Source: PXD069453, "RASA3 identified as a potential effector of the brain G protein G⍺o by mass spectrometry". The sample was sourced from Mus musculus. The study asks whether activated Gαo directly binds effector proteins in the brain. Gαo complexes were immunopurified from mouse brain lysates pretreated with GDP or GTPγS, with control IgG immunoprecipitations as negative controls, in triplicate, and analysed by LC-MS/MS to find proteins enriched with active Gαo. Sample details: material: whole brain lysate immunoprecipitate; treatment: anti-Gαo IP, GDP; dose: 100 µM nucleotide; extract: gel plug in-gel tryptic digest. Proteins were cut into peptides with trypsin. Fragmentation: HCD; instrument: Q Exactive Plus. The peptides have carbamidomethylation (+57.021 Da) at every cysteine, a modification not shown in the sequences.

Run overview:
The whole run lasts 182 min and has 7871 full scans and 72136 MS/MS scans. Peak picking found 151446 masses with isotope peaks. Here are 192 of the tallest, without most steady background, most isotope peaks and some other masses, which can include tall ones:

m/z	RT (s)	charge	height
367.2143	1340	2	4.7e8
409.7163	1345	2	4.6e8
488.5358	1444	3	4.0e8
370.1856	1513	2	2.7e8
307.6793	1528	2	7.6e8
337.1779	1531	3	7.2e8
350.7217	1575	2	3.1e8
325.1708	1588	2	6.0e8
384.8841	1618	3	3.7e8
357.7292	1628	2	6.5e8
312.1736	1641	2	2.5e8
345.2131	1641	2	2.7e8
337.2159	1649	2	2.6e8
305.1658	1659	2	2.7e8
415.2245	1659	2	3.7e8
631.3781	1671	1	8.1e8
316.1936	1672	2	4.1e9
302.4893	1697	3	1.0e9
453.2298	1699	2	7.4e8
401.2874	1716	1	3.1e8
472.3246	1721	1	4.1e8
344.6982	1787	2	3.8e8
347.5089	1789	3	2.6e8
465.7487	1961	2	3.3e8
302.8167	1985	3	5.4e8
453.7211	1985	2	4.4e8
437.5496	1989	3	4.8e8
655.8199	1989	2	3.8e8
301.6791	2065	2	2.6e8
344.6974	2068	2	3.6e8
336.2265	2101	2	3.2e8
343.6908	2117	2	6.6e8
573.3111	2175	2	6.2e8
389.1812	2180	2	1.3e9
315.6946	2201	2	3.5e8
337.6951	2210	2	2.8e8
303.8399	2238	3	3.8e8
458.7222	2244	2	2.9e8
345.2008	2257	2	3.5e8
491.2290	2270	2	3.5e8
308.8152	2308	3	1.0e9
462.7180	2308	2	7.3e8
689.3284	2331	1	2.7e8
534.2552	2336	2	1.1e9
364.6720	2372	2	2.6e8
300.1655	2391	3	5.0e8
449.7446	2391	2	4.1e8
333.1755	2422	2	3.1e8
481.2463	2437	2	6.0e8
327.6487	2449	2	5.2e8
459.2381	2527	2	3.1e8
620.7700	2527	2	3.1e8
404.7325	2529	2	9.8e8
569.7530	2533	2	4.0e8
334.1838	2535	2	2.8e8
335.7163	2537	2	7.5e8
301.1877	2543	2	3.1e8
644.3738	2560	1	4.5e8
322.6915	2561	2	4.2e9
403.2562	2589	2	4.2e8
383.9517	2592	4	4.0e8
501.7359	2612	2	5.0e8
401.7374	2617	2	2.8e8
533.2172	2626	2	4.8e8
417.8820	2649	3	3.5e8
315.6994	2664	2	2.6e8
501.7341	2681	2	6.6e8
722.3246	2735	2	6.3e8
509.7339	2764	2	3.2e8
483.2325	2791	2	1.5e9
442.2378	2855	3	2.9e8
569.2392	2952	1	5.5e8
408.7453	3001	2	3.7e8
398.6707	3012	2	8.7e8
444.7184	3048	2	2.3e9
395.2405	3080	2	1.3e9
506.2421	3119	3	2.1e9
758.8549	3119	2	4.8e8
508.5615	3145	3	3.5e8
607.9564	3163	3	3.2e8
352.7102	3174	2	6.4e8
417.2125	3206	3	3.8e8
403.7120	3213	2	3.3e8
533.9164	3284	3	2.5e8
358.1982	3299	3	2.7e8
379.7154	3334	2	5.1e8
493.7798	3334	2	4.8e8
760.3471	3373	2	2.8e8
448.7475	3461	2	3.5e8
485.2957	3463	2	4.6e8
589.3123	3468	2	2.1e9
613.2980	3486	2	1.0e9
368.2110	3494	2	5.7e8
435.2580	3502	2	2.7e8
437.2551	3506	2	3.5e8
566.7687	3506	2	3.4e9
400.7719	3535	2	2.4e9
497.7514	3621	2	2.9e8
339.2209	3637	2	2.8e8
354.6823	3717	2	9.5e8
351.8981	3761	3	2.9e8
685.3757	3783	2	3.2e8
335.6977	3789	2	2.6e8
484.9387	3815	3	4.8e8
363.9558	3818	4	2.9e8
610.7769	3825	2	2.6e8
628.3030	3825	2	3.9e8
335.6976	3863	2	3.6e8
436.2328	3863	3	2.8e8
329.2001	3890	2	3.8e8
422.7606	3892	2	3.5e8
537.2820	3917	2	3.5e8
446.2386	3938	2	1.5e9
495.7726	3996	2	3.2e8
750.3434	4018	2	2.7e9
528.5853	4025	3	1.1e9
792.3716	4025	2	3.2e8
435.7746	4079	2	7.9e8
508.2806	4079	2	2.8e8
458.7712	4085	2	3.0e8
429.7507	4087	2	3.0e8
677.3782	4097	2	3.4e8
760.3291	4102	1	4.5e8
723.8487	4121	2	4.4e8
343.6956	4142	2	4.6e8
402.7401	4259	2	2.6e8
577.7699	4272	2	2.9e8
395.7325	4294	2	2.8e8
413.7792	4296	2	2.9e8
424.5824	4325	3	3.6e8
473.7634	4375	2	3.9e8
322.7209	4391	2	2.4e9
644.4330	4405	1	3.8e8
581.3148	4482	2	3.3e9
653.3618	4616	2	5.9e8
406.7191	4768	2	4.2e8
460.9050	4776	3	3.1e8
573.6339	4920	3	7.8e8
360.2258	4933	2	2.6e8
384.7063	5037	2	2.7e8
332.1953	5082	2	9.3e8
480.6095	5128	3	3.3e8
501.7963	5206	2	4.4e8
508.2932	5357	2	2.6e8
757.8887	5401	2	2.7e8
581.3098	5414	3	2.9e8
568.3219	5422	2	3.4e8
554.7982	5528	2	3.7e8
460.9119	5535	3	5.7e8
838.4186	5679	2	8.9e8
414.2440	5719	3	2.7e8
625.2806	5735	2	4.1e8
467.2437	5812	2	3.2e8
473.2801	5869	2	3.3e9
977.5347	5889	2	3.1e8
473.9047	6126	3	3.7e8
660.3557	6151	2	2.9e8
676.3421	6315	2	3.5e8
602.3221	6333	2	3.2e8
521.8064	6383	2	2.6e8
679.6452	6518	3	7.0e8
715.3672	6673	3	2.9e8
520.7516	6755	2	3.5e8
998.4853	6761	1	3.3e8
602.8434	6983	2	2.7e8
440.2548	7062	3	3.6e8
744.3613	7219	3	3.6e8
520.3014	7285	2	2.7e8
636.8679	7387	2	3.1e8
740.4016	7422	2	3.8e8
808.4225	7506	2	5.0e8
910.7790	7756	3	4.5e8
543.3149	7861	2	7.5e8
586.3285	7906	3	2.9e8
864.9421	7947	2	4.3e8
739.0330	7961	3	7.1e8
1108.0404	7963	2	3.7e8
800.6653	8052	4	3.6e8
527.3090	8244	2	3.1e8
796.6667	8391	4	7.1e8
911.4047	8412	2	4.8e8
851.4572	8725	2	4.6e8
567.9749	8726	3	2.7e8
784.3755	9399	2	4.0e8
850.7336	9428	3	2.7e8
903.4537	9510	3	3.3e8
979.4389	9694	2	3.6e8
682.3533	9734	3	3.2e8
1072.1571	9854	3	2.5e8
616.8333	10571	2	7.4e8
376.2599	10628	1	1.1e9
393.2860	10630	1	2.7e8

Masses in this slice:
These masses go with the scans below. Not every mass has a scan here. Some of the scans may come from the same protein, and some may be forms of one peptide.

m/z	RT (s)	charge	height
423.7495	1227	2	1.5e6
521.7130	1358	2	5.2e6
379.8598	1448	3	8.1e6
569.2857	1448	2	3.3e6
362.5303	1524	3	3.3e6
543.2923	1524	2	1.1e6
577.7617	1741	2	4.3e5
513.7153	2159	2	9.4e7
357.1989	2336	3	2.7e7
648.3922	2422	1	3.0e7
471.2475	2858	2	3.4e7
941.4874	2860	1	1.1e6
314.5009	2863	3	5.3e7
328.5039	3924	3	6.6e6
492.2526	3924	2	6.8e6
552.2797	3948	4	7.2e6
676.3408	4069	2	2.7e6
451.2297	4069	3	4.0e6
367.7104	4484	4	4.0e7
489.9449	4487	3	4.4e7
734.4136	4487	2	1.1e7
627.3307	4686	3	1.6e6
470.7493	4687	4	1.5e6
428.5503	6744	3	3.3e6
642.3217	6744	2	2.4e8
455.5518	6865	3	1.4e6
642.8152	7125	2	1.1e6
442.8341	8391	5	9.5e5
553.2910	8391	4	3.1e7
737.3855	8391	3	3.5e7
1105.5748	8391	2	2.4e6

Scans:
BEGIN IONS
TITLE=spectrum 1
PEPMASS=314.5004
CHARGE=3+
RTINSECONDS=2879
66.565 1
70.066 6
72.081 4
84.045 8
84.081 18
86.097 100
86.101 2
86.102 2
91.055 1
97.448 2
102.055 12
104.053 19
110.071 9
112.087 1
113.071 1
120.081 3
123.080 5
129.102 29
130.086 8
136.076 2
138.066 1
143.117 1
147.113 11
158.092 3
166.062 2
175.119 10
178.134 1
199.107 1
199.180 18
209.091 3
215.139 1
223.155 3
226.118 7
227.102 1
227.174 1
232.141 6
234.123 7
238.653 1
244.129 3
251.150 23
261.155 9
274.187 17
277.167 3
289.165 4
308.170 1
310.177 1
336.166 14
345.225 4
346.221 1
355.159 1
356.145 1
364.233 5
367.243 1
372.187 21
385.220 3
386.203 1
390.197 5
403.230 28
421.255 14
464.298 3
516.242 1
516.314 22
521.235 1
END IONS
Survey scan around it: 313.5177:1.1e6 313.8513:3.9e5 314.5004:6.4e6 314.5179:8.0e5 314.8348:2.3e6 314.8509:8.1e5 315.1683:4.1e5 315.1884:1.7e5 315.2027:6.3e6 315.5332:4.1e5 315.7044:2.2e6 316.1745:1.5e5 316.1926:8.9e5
Leading candidate: LHIGMENK
Confidence: 0.99
Explained peaks: 84.045 (Imm-E-H2O) | 84.081 (Imm-K-NH3) | 86.097 (Imm-L/I) | 102.055 (Imm-E) | 104.053 (Imm-M) | 110.071 (Imm-H) | 129.102 (y1-H2O) | 130.086 (y1-NH3) | 147.113 (y1) | 223.155 (a2) | 244.129 (y2-NH3) | 251.150 (b2) | 261.155 (y2) | 308.170 (internal-HIG) | 346.221 (b3-H2O) | 364.233 (b3) | 372.187 (y3-H2O) | 390.197 (y3) | 421.255 (b4) | 521.235 (y4)

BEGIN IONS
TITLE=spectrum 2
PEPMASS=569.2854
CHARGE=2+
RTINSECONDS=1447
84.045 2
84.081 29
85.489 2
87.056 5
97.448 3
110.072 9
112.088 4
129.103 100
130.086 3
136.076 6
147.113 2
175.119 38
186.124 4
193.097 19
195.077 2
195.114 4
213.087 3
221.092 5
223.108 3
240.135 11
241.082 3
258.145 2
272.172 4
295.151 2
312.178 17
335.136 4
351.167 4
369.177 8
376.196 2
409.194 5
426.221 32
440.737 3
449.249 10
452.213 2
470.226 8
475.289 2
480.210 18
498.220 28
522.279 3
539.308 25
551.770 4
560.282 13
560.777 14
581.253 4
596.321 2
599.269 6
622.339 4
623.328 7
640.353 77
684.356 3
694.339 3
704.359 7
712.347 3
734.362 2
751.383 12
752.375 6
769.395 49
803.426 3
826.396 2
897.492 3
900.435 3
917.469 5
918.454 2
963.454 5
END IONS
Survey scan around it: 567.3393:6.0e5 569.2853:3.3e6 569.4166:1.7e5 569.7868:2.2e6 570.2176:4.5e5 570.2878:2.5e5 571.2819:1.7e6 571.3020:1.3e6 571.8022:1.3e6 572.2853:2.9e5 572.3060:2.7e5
Leading candidate: (-17.03)-QEKETLNHR
Confidence: 0.99
Explained peaks: 84.045 (a1) | 84.081 (Imm-K-NH3) | 87.056 (Imm-N) | 110.072 (Imm-H) | 112.088 (Imm-R-NH3) | 175.119 (y1) | 213.087 (a2) | 240.135 (internal-EK-H2O) | 241.082 (b2) | 258.145 (internal-EK) | 295.151 (y2-NH3) | 312.178 (y2) | 351.167 (b3-H2O) | 369.177 (b3) | 376.196 (y6-H2O(2+)) | 409.194 (y3-NH3) | 426.221 (y3) | 440.737 (y7-NH3(2+)) | 449.249 (y7(2+)) | 470.226 (a4) | 480.210 (b4-H2O) | 498.220 (b4) | 522.279 (y4-NH3) | 539.308 (y4) | 560.282 (prec-H2O(2+)) | 560.777 (prec-NH3(2+)) | 581.253 (b5-H2O) | 599.269 (b5) | 622.339 (y5-H2O) | 623.328 (y5-NH3) | 640.353 (y5) | 684.356 (a6) | 694.339 (b6-H2O) | 712.347 (b6) | 751.383 (y6-H2O) | 752.375 (y6-NH3) | 769.395 (y6) | 826.396 (b7) | 897.492 (y7) | 963.454 (b8)

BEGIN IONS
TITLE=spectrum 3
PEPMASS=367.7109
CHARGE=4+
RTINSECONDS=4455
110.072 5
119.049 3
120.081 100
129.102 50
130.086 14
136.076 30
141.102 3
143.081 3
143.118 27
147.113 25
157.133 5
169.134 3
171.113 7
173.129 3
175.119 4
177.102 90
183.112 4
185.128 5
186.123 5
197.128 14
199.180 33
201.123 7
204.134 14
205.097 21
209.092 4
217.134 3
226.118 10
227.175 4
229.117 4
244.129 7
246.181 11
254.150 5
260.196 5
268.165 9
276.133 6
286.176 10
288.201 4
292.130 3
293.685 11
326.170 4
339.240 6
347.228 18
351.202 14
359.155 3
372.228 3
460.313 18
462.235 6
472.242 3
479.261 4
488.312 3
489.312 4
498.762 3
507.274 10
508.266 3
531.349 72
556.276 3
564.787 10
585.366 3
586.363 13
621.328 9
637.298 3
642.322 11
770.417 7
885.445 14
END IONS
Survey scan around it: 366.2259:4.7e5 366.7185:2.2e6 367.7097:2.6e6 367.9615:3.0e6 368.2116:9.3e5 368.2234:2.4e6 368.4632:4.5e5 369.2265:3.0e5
Leading candidate: LILDKDKYQFGK
Confidence: 0.99
Explained peaks: 120.081 (Imm-F) | 129.102 (y1-H2O) | 130.086 (y1-NH3) | 136.076 (Imm-Y) | 147.113 (y1) | 186.123 (y2-H2O) | 199.180 (a2) | 204.134 (y2) | 227.175 (b2) | 351.202 (y3) | 359.155 (internal-DKD) | 462.235 (y4-NH3) | 472.242 (internal-LDKD) | 479.261 (y4) | 498.762 (y8-NH3(2+)) | 507.274 (y8(2+)) | 556.276 (y9-NH3(2+)) | 564.787 (y9(2+)) | 621.328 (y10(2+)) | 642.322 (y5) | 770.417 (y6) | 885.445 (y7)

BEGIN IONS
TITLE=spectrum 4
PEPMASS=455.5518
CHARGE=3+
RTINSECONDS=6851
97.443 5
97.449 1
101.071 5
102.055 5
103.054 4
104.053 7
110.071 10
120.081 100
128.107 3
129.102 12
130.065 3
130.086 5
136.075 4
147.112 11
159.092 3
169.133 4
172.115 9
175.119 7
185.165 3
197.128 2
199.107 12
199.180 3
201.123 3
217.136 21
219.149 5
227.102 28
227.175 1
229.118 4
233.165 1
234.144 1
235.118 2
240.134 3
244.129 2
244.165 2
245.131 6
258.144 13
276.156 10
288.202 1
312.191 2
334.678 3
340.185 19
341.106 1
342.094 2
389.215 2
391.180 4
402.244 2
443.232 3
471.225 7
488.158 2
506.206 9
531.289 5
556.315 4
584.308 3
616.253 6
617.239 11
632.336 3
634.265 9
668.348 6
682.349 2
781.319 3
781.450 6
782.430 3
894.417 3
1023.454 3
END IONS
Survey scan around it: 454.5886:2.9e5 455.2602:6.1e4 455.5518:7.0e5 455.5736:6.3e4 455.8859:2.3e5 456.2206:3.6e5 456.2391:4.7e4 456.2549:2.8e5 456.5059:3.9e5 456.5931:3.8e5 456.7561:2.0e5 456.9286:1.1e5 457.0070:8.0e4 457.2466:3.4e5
Leading candidate: MLPELFQDDEK
Confidence: 0.99
Explained peaks: 101.071 (Imm-Q) | 102.055 (Imm-E) | 104.053 (Imm-M) | 120.081 (Imm-F) | 129.102 (y1-H2O) | 130.086 (y1-NH3) | 147.112 (y1) | 199.107 (internal-PE-CO) | 217.136 (a2) | 227.102 (internal-PE) | 245.131 (b2) | 258.144 (y2-H2O) | 276.156 (y2) | 340.185 (internal-LPE) | 389.215 (internal-LFQ) | 391.180 (y3) | 443.232 (a4) | 471.225 (b4) | 488.158 (internal-QDDE) | 506.206 (y4) | 556.315 (a5) | 584.308 (b5) | 616.253 (y5-H2O) | 617.239 (y5-NH3) | 634.265 (y5) | 894.417 (y7) | 1023.454 (y8)

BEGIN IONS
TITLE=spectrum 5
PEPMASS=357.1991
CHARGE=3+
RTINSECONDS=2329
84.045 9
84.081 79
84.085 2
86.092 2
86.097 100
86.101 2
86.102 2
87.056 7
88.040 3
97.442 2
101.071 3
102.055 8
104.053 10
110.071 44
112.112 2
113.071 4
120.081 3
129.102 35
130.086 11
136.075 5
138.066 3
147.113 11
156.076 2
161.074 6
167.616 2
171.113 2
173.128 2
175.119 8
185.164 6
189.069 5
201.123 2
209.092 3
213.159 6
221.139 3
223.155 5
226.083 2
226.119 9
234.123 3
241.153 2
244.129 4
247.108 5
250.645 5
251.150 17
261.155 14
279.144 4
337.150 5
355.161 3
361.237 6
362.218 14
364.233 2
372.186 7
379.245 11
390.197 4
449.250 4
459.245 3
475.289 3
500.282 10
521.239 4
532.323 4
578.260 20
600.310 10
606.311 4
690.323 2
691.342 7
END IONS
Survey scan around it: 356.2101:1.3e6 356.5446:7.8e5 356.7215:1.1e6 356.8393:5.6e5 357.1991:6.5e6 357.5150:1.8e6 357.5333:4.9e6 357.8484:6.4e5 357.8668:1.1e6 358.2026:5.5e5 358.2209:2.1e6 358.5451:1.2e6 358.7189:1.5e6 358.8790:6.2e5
Compared with scan 1, this peptide measures about 128.10 Da heavier. Recurring here: that scan's y1, y2, y3 and y4. Moved by the same mass: that scan's b2 to 379.245 (b3 here).
Leading candidate: KLHIGMENK
Confidence: 0.99
Explained peaks: 84.045 (Imm-E-H2O) | 84.081 (Imm-K-NH3) | 86.097 (Imm-L/I) | 87.056 (Imm-N) | 102.055 (Imm-E) | 104.053 (Imm-M) | 110.071 (Imm-H) | 129.102 (y1-H2O) | 130.086 (y1-NH3) | 147.113 (y1) | 161.074 (internal-GM-CO) | 171.113 (internal-IG) | 189.069 (internal-GM) | 223.155 (internal-LH-CO) | 244.129 (y2-NH3) | 251.150 (internal-LH) | 261.155 (y2) | 361.237 (b3-H2O) | 362.218 (b3-NH3) | 364.233 (internal-LHI) | 372.186 (y3-H2O) | 379.245 (b3) | 390.197 (y3) | 521.239 (y4) | 532.323 (b5-NH3) | 578.260 (y5) | 691.342 (y6)

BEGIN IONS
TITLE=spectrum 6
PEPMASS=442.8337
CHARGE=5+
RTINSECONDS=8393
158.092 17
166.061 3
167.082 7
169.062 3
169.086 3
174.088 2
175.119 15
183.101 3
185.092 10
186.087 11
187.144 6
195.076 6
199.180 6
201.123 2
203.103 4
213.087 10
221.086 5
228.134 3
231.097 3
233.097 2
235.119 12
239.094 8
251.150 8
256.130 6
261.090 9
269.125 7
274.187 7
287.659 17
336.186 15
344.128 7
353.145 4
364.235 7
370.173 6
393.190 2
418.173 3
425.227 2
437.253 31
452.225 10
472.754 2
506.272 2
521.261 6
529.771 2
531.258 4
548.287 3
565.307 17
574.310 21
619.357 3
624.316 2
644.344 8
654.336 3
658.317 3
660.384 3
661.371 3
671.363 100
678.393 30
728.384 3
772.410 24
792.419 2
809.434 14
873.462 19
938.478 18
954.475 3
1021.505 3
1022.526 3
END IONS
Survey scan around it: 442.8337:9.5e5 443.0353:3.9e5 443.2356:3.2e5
Leading candidate: NSLHLLMETLNATTPHYVR
Confidence: 0.99
Explained peaks: 158.092 (y1-NH3) | 174.088 (a2) | 175.119 (y1) | 185.092 (internal-TT-H2O) | 186.087 (internal-NA) | 201.123 (internal-SL) | 203.103 (internal-TT) | 213.087 (internal-ET-H2O) | 228.134 (internal-LN) | 231.097 (internal-ET) | 233.097 (internal-ME-CO) | 235.119 (internal-PH) | 251.150 (internal-LH) | 261.090 (internal-ME) | 274.187 (y2) | 287.659 (y4(2+)) | 336.186 (y5(2+)) | 364.235 (internal-LHL) | 437.253 (y3) | 452.225 (b4) | 472.754 (y8(2+)) | 521.261 (y9-NH3(2+)) | 529.771 (y9(2+)) | 548.287 (b5-NH3) | 565.307 (b5) | 574.310 (y4) | 654.336 (y5-NH3) | 660.384 (b6-H2O) | 661.371 (b6-NH3) | 671.363 (y5) | 678.393 (b6) | 772.410 (y6) | 809.434 (b7) | 873.462 (y7) | 938.478 (b8) | 1021.505 (b9-H2O)

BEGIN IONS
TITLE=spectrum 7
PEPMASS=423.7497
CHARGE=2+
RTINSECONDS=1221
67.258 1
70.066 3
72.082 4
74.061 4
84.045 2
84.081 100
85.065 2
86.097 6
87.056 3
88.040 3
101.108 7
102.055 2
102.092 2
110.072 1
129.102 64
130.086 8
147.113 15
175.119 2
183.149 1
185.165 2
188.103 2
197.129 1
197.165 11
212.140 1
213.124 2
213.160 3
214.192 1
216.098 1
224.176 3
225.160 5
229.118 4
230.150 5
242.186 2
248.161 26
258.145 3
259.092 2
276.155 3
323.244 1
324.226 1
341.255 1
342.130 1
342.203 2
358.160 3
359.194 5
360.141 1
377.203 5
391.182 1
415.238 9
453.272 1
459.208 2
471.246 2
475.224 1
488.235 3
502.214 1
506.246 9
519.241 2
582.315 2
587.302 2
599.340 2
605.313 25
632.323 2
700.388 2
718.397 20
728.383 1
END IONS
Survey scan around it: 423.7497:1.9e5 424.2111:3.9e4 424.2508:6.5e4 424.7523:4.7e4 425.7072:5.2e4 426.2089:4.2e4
Leading candidate: KLVEETK
Confidence: 0.99
Explained peaks: 72.082 (Imm-V) | 74.061 (Imm-T) | 84.045 (Imm-E-H2O) | 84.081 (Imm-K-NH3) | 86.097 (Imm-L/I) | 101.108 (a1) | 102.055 (Imm-E) | 129.102 (y1-H2O) | 130.086 (y1-NH3) | 147.113 (y1) | 185.165 (internal-LV-CO) | 213.160 (internal-LV) | 214.192 (a2) | 224.176 (b2-H2O) | 225.160 (b2-NH3) | 229.118 (internal-VE) | 230.150 (y2-H2O) | 242.186 (b2) | 248.161 (y2) | 259.092 (internal-EE) | 323.244 (b3-H2O) | 324.226 (b3-NH3) | 341.255 (b3) | 342.130 (internal-EET-H2O) | 342.203 (internal-LVE) | 358.160 (internal-VEE) | 359.194 (y3-H2O) | 360.141 (internal-EET) | 377.203 (y3) | 415.238 (prec-NH3(2+)) | 453.272 (b4-NH3) | 459.208 (internal-VEET) | 471.246 (internal-LVEE) | 488.235 (y4-H2O) | 506.246 (y4) | 582.315 (b5-NH3) | 587.302 (y5-H2O) | 599.340 (b5) | 605.313 (y5) | 700.388 (b6) | 718.397 (y6)

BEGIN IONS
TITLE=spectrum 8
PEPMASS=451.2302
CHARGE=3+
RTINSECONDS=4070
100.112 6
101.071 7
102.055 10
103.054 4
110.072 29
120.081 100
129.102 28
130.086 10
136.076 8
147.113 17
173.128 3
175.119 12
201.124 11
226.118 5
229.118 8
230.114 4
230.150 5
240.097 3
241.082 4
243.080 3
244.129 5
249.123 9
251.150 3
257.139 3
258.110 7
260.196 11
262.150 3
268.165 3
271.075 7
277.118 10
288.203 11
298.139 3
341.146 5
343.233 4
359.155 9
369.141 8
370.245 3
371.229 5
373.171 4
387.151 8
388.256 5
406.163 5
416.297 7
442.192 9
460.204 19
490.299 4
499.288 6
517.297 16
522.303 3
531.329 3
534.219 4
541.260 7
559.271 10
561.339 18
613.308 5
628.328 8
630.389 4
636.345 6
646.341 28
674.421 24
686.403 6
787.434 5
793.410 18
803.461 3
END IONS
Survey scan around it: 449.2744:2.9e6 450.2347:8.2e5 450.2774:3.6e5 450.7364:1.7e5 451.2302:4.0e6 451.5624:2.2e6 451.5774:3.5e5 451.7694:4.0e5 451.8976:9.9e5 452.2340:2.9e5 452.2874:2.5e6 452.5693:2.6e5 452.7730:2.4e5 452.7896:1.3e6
Leading candidate: N(+0.98)KDTVFEEQIK
Confidence: 0.98
Explained peaks: 101.071 (Imm-Q) | 102.055 (Imm-E) | 120.081 (Imm-F) | 129.102 (y1-H2O) | 130.086 (y1-NH3) | 147.113 (y1) | 173.128 (internal-TV-CO) | 201.124 (internal-TV) | 226.118 (b2-H2O) | 230.114 (internal-EQ-CO) | 240.097 (internal-EQ-H2O) | 244.129 (b2) | 249.123 (internal-FE-CO) | 258.110 (internal-EQ) | 260.196 (y2) | 277.118 (internal-FE) | 341.146 (b3-H2O) | 359.155 (b3) | 369.141 (internal-EEQ-H2O) | 370.245 (y3-H2O) | 371.229 (y3-NH3) | 387.151 (internal-EEQ) | 388.256 (y3) | 406.163 (internal-FEE) | 442.192 (b4-H2O) | 460.204 (b4) | 499.288 (y4-H2O) | 517.297 (y4) | 534.219 (internal-FEEQ) | 541.260 (b5-H2O) | 559.271 (b5) | 628.328 (y5-H2O) | 646.341 (y5) | 793.410 (y6)

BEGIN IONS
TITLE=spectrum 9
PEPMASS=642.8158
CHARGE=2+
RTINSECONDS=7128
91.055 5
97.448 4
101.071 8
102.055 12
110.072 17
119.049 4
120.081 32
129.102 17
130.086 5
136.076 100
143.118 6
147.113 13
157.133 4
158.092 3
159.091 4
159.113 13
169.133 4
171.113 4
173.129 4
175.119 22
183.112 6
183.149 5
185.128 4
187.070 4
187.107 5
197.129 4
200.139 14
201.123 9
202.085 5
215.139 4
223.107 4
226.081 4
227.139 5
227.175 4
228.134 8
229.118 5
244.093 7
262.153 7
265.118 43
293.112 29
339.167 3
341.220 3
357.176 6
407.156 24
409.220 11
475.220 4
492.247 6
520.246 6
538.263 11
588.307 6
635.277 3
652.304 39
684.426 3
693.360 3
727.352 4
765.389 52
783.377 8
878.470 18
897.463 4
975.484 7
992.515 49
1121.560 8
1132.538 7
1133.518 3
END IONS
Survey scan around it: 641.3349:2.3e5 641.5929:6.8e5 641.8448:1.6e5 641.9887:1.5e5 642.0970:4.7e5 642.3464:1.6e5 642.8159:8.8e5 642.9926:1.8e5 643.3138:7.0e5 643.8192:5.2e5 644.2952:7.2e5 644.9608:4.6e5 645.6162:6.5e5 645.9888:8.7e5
Leading candidate: YQ(+0.98)NLLNEFSR
Confidence: 0.99
Explained peaks: 102.055 (Imm-E) | 120.081 (Imm-F) | 136.076 (Imm-Y) | 158.092 (y1-NH3) | 175.119 (y1) | 200.139 (internal-NL-CO) | 227.175 (internal-LL) | 228.134 (internal-NL) | 244.093 (internal-Q(+0.98)N) | 262.153 (y2) | 265.118 (a2) | 293.112 (b2) | 341.220 (internal-NLL) | 357.176 (internal-Q(+0.98)NL) | 407.156 (b3) | 409.220 (y3) | 538.263 (y4) | 635.277 (y5-NH3) | 652.304 (y5) | 765.389 (y6) | 878.470 (y7) | 975.484 (y8-NH3) | 992.515 (y8) | 1121.560 (y9)

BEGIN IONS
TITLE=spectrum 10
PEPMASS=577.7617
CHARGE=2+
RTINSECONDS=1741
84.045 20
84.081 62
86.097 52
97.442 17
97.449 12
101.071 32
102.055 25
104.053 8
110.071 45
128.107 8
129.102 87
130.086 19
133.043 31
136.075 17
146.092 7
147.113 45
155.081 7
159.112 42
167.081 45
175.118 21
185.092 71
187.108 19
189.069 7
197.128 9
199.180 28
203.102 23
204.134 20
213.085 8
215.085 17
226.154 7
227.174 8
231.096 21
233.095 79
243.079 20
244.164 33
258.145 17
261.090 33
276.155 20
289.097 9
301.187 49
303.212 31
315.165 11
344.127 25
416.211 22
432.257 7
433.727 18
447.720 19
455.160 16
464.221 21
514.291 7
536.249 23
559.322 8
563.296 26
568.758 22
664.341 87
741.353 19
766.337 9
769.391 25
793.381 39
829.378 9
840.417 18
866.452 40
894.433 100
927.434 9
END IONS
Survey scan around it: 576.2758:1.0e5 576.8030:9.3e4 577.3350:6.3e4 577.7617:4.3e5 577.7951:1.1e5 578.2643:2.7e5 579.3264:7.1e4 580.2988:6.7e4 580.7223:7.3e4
Leading candidate: EMTETMERK
Confidence: 0.99
Explained peaks: 84.045 (Imm-E-H2O) | 84.081 (Imm-K-NH3) | 102.055 (a1) | 104.053 (Imm-M) | 129.102 (y1-H2O) | 130.086 (y1-NH3) | 147.113 (y1) | 233.095 (a2) | 243.079 (b2-H2O) | 261.090 (b2) | 303.212 (y2) | 344.127 (b3-H2O) | 432.257 (y3) | 447.720 (y7(2+)) | 563.296 (y4) | 568.758 (prec-H2O(2+)) | 664.341 (y5) | 793.381 (y6) | 894.433 (y7)

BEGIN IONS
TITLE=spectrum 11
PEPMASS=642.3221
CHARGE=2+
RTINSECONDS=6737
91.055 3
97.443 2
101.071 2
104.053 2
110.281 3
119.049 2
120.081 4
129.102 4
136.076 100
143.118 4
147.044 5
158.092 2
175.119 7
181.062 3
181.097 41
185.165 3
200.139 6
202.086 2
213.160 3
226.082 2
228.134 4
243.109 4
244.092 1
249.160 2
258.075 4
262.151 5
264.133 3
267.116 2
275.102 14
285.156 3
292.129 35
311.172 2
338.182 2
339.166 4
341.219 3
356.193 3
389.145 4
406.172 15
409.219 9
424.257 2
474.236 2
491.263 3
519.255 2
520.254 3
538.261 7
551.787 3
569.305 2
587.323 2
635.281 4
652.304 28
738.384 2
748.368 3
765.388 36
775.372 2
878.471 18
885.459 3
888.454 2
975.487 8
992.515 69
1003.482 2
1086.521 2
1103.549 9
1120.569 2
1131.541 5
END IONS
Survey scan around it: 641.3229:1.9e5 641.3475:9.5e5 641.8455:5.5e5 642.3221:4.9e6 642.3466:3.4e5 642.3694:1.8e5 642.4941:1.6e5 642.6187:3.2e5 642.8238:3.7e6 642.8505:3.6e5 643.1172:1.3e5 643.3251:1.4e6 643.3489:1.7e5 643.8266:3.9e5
Compared with scan 9, the neutral mass is about 0.99 Da lighter. Recurring here: that scan's y1, y2, y3, y4, y5, y6, y7 and y8. Moved by the same mass: scan 9's b2 to 292.129, b3 to 406.172, y9 to 1120.569.
Leading candidate: YQNLLNEFSR
Confidence: 0.99
Explained peaks: 101.071 (Imm-Q) | 120.081 (Imm-F) | 136.076 (Imm-Y) | 158.092 (y1-NH3) | 175.119 (y1) | 200.139 (internal-NL-CO) | 226.082 (internal-NE-H2O) | 228.134 (internal-NL) | 243.109 (internal-QN) | 244.092 (internal-NE) | 262.151 (y2) | 264.133 (a2) | 275.102 (b2-NH3) | 292.129 (b2) | 341.219 (internal-NLL) | 356.193 (internal-QNL) | 389.145 (b3-NH3) | 406.172 (b3) | 409.219 (y3) | 491.263 (a4) | 519.255 (b4) | 520.254 (y4-H2O) | 538.261 (y4) | 551.787 (y9-H2O(2+)) | 635.281 (y5-NH3) | 652.304 (y5) | 748.368 (y6-NH3) | 765.388 (y6) | 878.471 (y7) | 975.487 (y8-NH3) | 992.515 (y8) | 1103.549 (y9-NH3) | 1120.569 (y9)

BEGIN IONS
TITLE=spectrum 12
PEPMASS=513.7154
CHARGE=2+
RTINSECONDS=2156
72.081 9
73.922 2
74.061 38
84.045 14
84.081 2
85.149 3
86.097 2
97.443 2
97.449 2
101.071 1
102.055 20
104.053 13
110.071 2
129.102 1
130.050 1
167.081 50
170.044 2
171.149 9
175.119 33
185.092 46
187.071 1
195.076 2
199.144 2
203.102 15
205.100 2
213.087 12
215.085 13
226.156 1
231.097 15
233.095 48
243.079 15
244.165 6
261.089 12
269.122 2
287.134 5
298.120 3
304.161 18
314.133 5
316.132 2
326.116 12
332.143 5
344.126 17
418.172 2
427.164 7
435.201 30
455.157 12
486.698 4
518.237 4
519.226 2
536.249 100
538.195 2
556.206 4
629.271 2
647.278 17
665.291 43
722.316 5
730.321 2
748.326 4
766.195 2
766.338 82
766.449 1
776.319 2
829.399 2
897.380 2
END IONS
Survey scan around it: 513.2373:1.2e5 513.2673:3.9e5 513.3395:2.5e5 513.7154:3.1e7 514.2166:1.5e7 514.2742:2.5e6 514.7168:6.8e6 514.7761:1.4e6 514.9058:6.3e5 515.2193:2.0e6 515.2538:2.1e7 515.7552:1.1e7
Against scan 10, this peptide measures about 128.09 Da lighter. Shared peaks include that scan's b2. Moved by the same mass: that scan's y2 to 175.119 (y1 here), y3 to 304.161 (y2 here), y4 to 435.201 (y3 here), y5 to 536.249 (y4 here), y6 to 665.291 (y5 here).
Leading candidate: EMTETMER
Confidence: 0.99
Explained peaks: 74.061 (Imm-T) | 84.045 (Imm-E-H2O) | 102.055 (a1) | 104.053 (Imm-M) | 175.119 (y1) | 203.102 (internal-TE-CO) | 213.087 (internal-TE-H2O) | 231.097 (internal-TE) | 233.095 (a2) | 243.079 (b2-H2O) | 261.089 (b2) | 287.134 (y2-NH3) | 304.161 (y2) | 314.133 (internal-TET-H2O) | 332.143 (internal-TET) | 344.126 (b3-H2O) | 418.172 (y3-NH3) | 435.201 (y3) | 518.237 (y4-H2O) | 519.226 (y4-NH3) | 536.249 (y4) | 647.278 (y5-H2O) | 665.291 (y5) | 748.326 (y6-H2O) | 766.338 (y6) | 897.380 (y7)

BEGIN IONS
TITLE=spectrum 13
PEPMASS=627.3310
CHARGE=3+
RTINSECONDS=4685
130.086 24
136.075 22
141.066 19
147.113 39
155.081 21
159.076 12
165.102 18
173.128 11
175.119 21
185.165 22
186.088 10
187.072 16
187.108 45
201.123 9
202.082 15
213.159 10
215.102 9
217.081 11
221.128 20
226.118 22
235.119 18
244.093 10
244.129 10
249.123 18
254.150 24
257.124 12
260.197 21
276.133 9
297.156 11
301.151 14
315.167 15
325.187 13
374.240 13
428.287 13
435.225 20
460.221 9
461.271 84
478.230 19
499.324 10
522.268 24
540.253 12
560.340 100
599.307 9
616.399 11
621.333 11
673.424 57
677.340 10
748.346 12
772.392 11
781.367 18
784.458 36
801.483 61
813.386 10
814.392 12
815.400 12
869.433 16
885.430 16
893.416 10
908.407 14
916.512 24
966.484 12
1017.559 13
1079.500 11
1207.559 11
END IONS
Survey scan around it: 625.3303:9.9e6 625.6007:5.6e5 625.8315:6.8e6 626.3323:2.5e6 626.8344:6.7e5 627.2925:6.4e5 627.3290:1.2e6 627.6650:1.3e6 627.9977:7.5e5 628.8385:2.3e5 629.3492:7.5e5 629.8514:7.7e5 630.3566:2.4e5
Leading candidate: ADKYKQETDQLVSNLK
Confidence: 0.99
Explained peaks: 130.086 (y1-NH3) | 136.075 (Imm-Y) | 147.113 (y1) | 159.076 (a2) | 185.165 (internal-LV-CO) | 187.072 (b2) | 187.108 (internal-VS) | 202.082 (internal-SN) | 213.159 (internal-LV) | 217.081 (internal-TD) | 244.093 (internal-DQ) | 244.129 (internal-DK) | 260.197 (y2) | 297.156 (b3-H2O) | 301.151 (internal-VSN) | 315.167 (b3) | 374.240 (y3) | 460.221 (b4-H2O) | 461.271 (y4) | 478.230 (b4) | 540.253 (b9(2+)) | 560.340 (y5) | 673.424 (y6) | 784.458 (y7-NH3) | 801.483 (y7) | 916.512 (y8) | 1017.559 (y9) | 1079.500 (b9) | 1207.559 (b10)

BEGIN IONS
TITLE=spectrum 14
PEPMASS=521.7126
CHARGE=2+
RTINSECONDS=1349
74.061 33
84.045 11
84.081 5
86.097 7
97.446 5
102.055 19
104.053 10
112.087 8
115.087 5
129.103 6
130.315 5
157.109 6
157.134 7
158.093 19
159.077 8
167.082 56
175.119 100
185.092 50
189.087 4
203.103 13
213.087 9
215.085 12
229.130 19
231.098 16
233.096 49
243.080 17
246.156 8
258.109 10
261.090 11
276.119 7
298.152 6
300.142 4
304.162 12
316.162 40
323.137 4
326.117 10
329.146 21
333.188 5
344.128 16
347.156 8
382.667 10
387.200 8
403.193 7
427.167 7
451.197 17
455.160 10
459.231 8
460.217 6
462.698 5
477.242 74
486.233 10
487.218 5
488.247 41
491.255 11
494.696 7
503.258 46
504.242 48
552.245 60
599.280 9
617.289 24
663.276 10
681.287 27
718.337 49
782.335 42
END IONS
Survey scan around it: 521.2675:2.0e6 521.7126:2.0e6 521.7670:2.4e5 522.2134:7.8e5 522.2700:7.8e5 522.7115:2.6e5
Compared with scan 12, this peptide measures about 15.99 Da heavier. Shared peaks include that scan's b2, y1 and y2. Shifted by that mass: that scan's y3 to 451.197, y4 to 552.245, y5 to 681.287, y6 to 782.335.
Leading candidate: EMTETM(+15.99)ER
Confidence: 0.99
Explained peaks: 74.061 (Imm-T) | 84.045 (Imm-E-H2O) | 102.055 (a1) | 104.053 (Imm-M) | 112.087 (Imm-R-NH3) | 157.109 (y1-H2O) | 158.093 (y1-NH3) | 175.119 (y1) | 233.096 (a2) | 243.080 (b2-H2O) | 261.090 (b2) | 304.162 (y2) | 344.128 (b3-H2O) | 382.667 (y6-H2O(2+)) | 387.200 (y3-CH4SO) | 451.197 (y3) | 488.247 (y4-CH4SO) | 552.245 (y4) | 617.289 (y5-CH4SO) | 663.276 (y5-H2O) | 681.287 (y5) | 718.337 (y6-CH4SO) | 782.335 (y6)

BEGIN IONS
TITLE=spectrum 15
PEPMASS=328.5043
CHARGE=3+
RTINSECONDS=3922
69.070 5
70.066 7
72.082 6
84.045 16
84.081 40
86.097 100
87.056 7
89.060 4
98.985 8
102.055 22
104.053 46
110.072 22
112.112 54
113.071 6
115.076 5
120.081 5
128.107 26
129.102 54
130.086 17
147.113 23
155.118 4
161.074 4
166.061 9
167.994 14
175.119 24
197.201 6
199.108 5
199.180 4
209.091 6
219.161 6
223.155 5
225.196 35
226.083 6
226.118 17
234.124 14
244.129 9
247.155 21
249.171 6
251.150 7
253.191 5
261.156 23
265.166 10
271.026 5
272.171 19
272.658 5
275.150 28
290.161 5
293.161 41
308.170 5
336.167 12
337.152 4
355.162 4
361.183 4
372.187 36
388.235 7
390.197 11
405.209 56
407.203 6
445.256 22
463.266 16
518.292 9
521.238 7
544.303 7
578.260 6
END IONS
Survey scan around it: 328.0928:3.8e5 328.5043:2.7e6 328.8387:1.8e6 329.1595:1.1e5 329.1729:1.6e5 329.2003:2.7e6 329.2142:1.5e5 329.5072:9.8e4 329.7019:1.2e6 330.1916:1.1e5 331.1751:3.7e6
Relative to scan 1, this peptide measures about 42.01 Da heavier. The peaks in common include that scan's y1, y2, y3 and y4. Moved by the same mass: that scan's b2 to 293.161, b4 to 463.266.
Leading candidate: (+42.01)-LHIGMENK
Confidence: 0.85
Not ruled out: none of these 0.15
Explained peaks: 84.045 (Imm-E-H2O) | 84.081 (Imm-K-NH3) | 86.097 (Imm-L/I) | 87.056 (Imm-N) | 102.055 (Imm-E) | 104.053 (Imm-M) | 110.072 (Imm-H) | 128.107 (a1) | 129.102 (y1-H2O) | 130.086 (y1-NH3) | 147.113 (y1) | 223.155 (internal-HI-CO) | 244.129 (y2-NH3) | 251.150 (internal-HI) | 261.156 (y2) | 265.166 (a2) | 275.150 (b2-H2O) | 293.161 (b2) | 308.170 (internal-HIG) | 372.187 (y3-H2O) | 388.235 (b3-H2O) | 390.197 (y3) | 445.256 (b4-H2O) | 463.266 (b4) | 521.238 (y4) | 578.260 (y5)

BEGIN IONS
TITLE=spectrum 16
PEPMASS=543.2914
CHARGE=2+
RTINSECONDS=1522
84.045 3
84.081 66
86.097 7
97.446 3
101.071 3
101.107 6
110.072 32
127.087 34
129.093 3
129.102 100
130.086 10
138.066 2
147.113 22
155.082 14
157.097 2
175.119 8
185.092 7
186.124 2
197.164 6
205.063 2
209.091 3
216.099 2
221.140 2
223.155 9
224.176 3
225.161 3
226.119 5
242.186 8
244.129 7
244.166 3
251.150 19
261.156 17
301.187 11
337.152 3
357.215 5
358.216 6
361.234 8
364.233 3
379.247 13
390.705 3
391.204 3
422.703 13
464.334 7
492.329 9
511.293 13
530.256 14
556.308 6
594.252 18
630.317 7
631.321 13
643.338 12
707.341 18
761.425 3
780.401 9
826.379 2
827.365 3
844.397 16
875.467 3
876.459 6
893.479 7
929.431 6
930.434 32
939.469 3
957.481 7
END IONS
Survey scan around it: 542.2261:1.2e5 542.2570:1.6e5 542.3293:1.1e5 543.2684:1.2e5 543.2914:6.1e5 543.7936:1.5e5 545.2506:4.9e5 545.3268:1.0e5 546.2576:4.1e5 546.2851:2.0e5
Compared with scan 5, the neutral mass is about 15.99 Da heavier. The peaks in common include scan 5's b3, y1 and y2. Shifted by that mass: scan 5's y5 to 594.252, y6 to 707.341.
Leading candidate: KLHIGM(+15.99)ENK
Confidence: 0.99
Explained peaks: 84.045 (Imm-E-H2O) | 84.081 (Imm-K-NH3) | 86.097 (Imm-L/I) | 101.107 (a1) | 110.072 (Imm-H) | 129.102 (y1-H2O) | 130.086 (y1-NH3) | 147.113 (y1) | 224.176 (b2-H2O) | 225.161 (b2-NH3) | 242.186 (b2) | 244.129 (y2-NH3) | 261.156 (y2) | 361.234 (b3-H2O) | 364.233 (internal-LHI) | 379.247 (b3) | 390.705 (y7-CH4SO(2+)) | 391.204 (y7-CH4SO(2+)+i) | 422.703 (y7(2+)) | 464.334 (a4) | 492.329 (b4) | 511.293 (prec-CH4SO(2+)) | 530.256 (y5-CH4SO) | 594.252 (y5) | 643.338 (y6-CH4SO) | 707.341 (y6) | 780.401 (y7-CH4SO) | 827.365 (y7-NH3) | 844.397 (y7) | 893.479 (y8-CH4SO) | 939.469 (b8) | 957.481 (y8)

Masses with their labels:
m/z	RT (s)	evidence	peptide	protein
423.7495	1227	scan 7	KLVEETK	Myo5a
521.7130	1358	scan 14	EMTETM(+15.99)ER	Myo5a
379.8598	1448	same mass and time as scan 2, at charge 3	(-17.03)-QEKETLNHR	Myo5a
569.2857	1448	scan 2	(-17.03)-QEKETLNHR	Myo5a
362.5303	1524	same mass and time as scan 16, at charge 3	KLHIGM(+15.99)ENK	Myo5a
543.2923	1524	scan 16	KLHIGM(+15.99)ENK	Myo5a
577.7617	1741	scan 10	EMTETMERK	Myo5a
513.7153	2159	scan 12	EMTETMER	Myo5a
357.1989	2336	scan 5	KLHIGMENK	Myo5a
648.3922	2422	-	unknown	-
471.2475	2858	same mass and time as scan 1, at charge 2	LHIGMENK	Myo5a
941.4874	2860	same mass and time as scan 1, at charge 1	LHIGMENK	Myo5a
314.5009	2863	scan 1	LHIGMENK	Myo5a
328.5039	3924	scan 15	(+42.01)-LHIGMENK	Myo5a
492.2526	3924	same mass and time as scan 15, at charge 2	(+42.01)-LHIGMENK	Myo5a
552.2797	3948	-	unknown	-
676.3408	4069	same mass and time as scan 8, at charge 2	N(+0.98)KDTVFEEQIK	Myo5a
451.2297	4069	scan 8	N(+0.98)KDTVFEEQIK	Myo5a
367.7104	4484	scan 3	LILDKDKYQFGK	Myo5a
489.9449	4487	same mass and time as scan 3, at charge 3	LILDKDKYQFGK	Myo5a
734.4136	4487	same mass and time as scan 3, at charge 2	LILDKDKYQFGK	Myo5a
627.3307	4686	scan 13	ADKYKQETDQLVSNLK	Myo5a
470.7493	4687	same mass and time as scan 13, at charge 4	ADKYKQETDQLVSNLK	Myo5a
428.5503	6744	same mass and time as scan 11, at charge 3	YQNLLNEFSR	Myo5a
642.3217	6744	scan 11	YQNLLNEFSR	Myo5a
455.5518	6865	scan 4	MLPELFQDDEK	Myo5a
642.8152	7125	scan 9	YQ(+0.98)NLLNEFSR	Myo5a
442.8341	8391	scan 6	NSLHLLMETLNATTPHYVR	Myo5a
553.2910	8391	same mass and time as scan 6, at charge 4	NSLHLLMETLNATTPHYVR	Myo5a
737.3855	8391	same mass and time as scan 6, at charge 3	NSLHLLMETLNATTPHYVR	Myo5a
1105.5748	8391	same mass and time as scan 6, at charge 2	NSLHLLMETLNATTPHYVR	Myo5a

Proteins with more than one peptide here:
- Scans 1, 2, 3, 4, 5, 6, 7, 8, 9, 10, 11, 12, 13, 14, 15 and 16: 12 peptides of Unconventional myosin-Va (Myo5a, Q99104). These scans cover residues 568-578, 587-597, 641-659, 734-745, 920-928, 1013-1028, 1036-1044, 1051-1065 and 1078-1087 of its 1853 residues.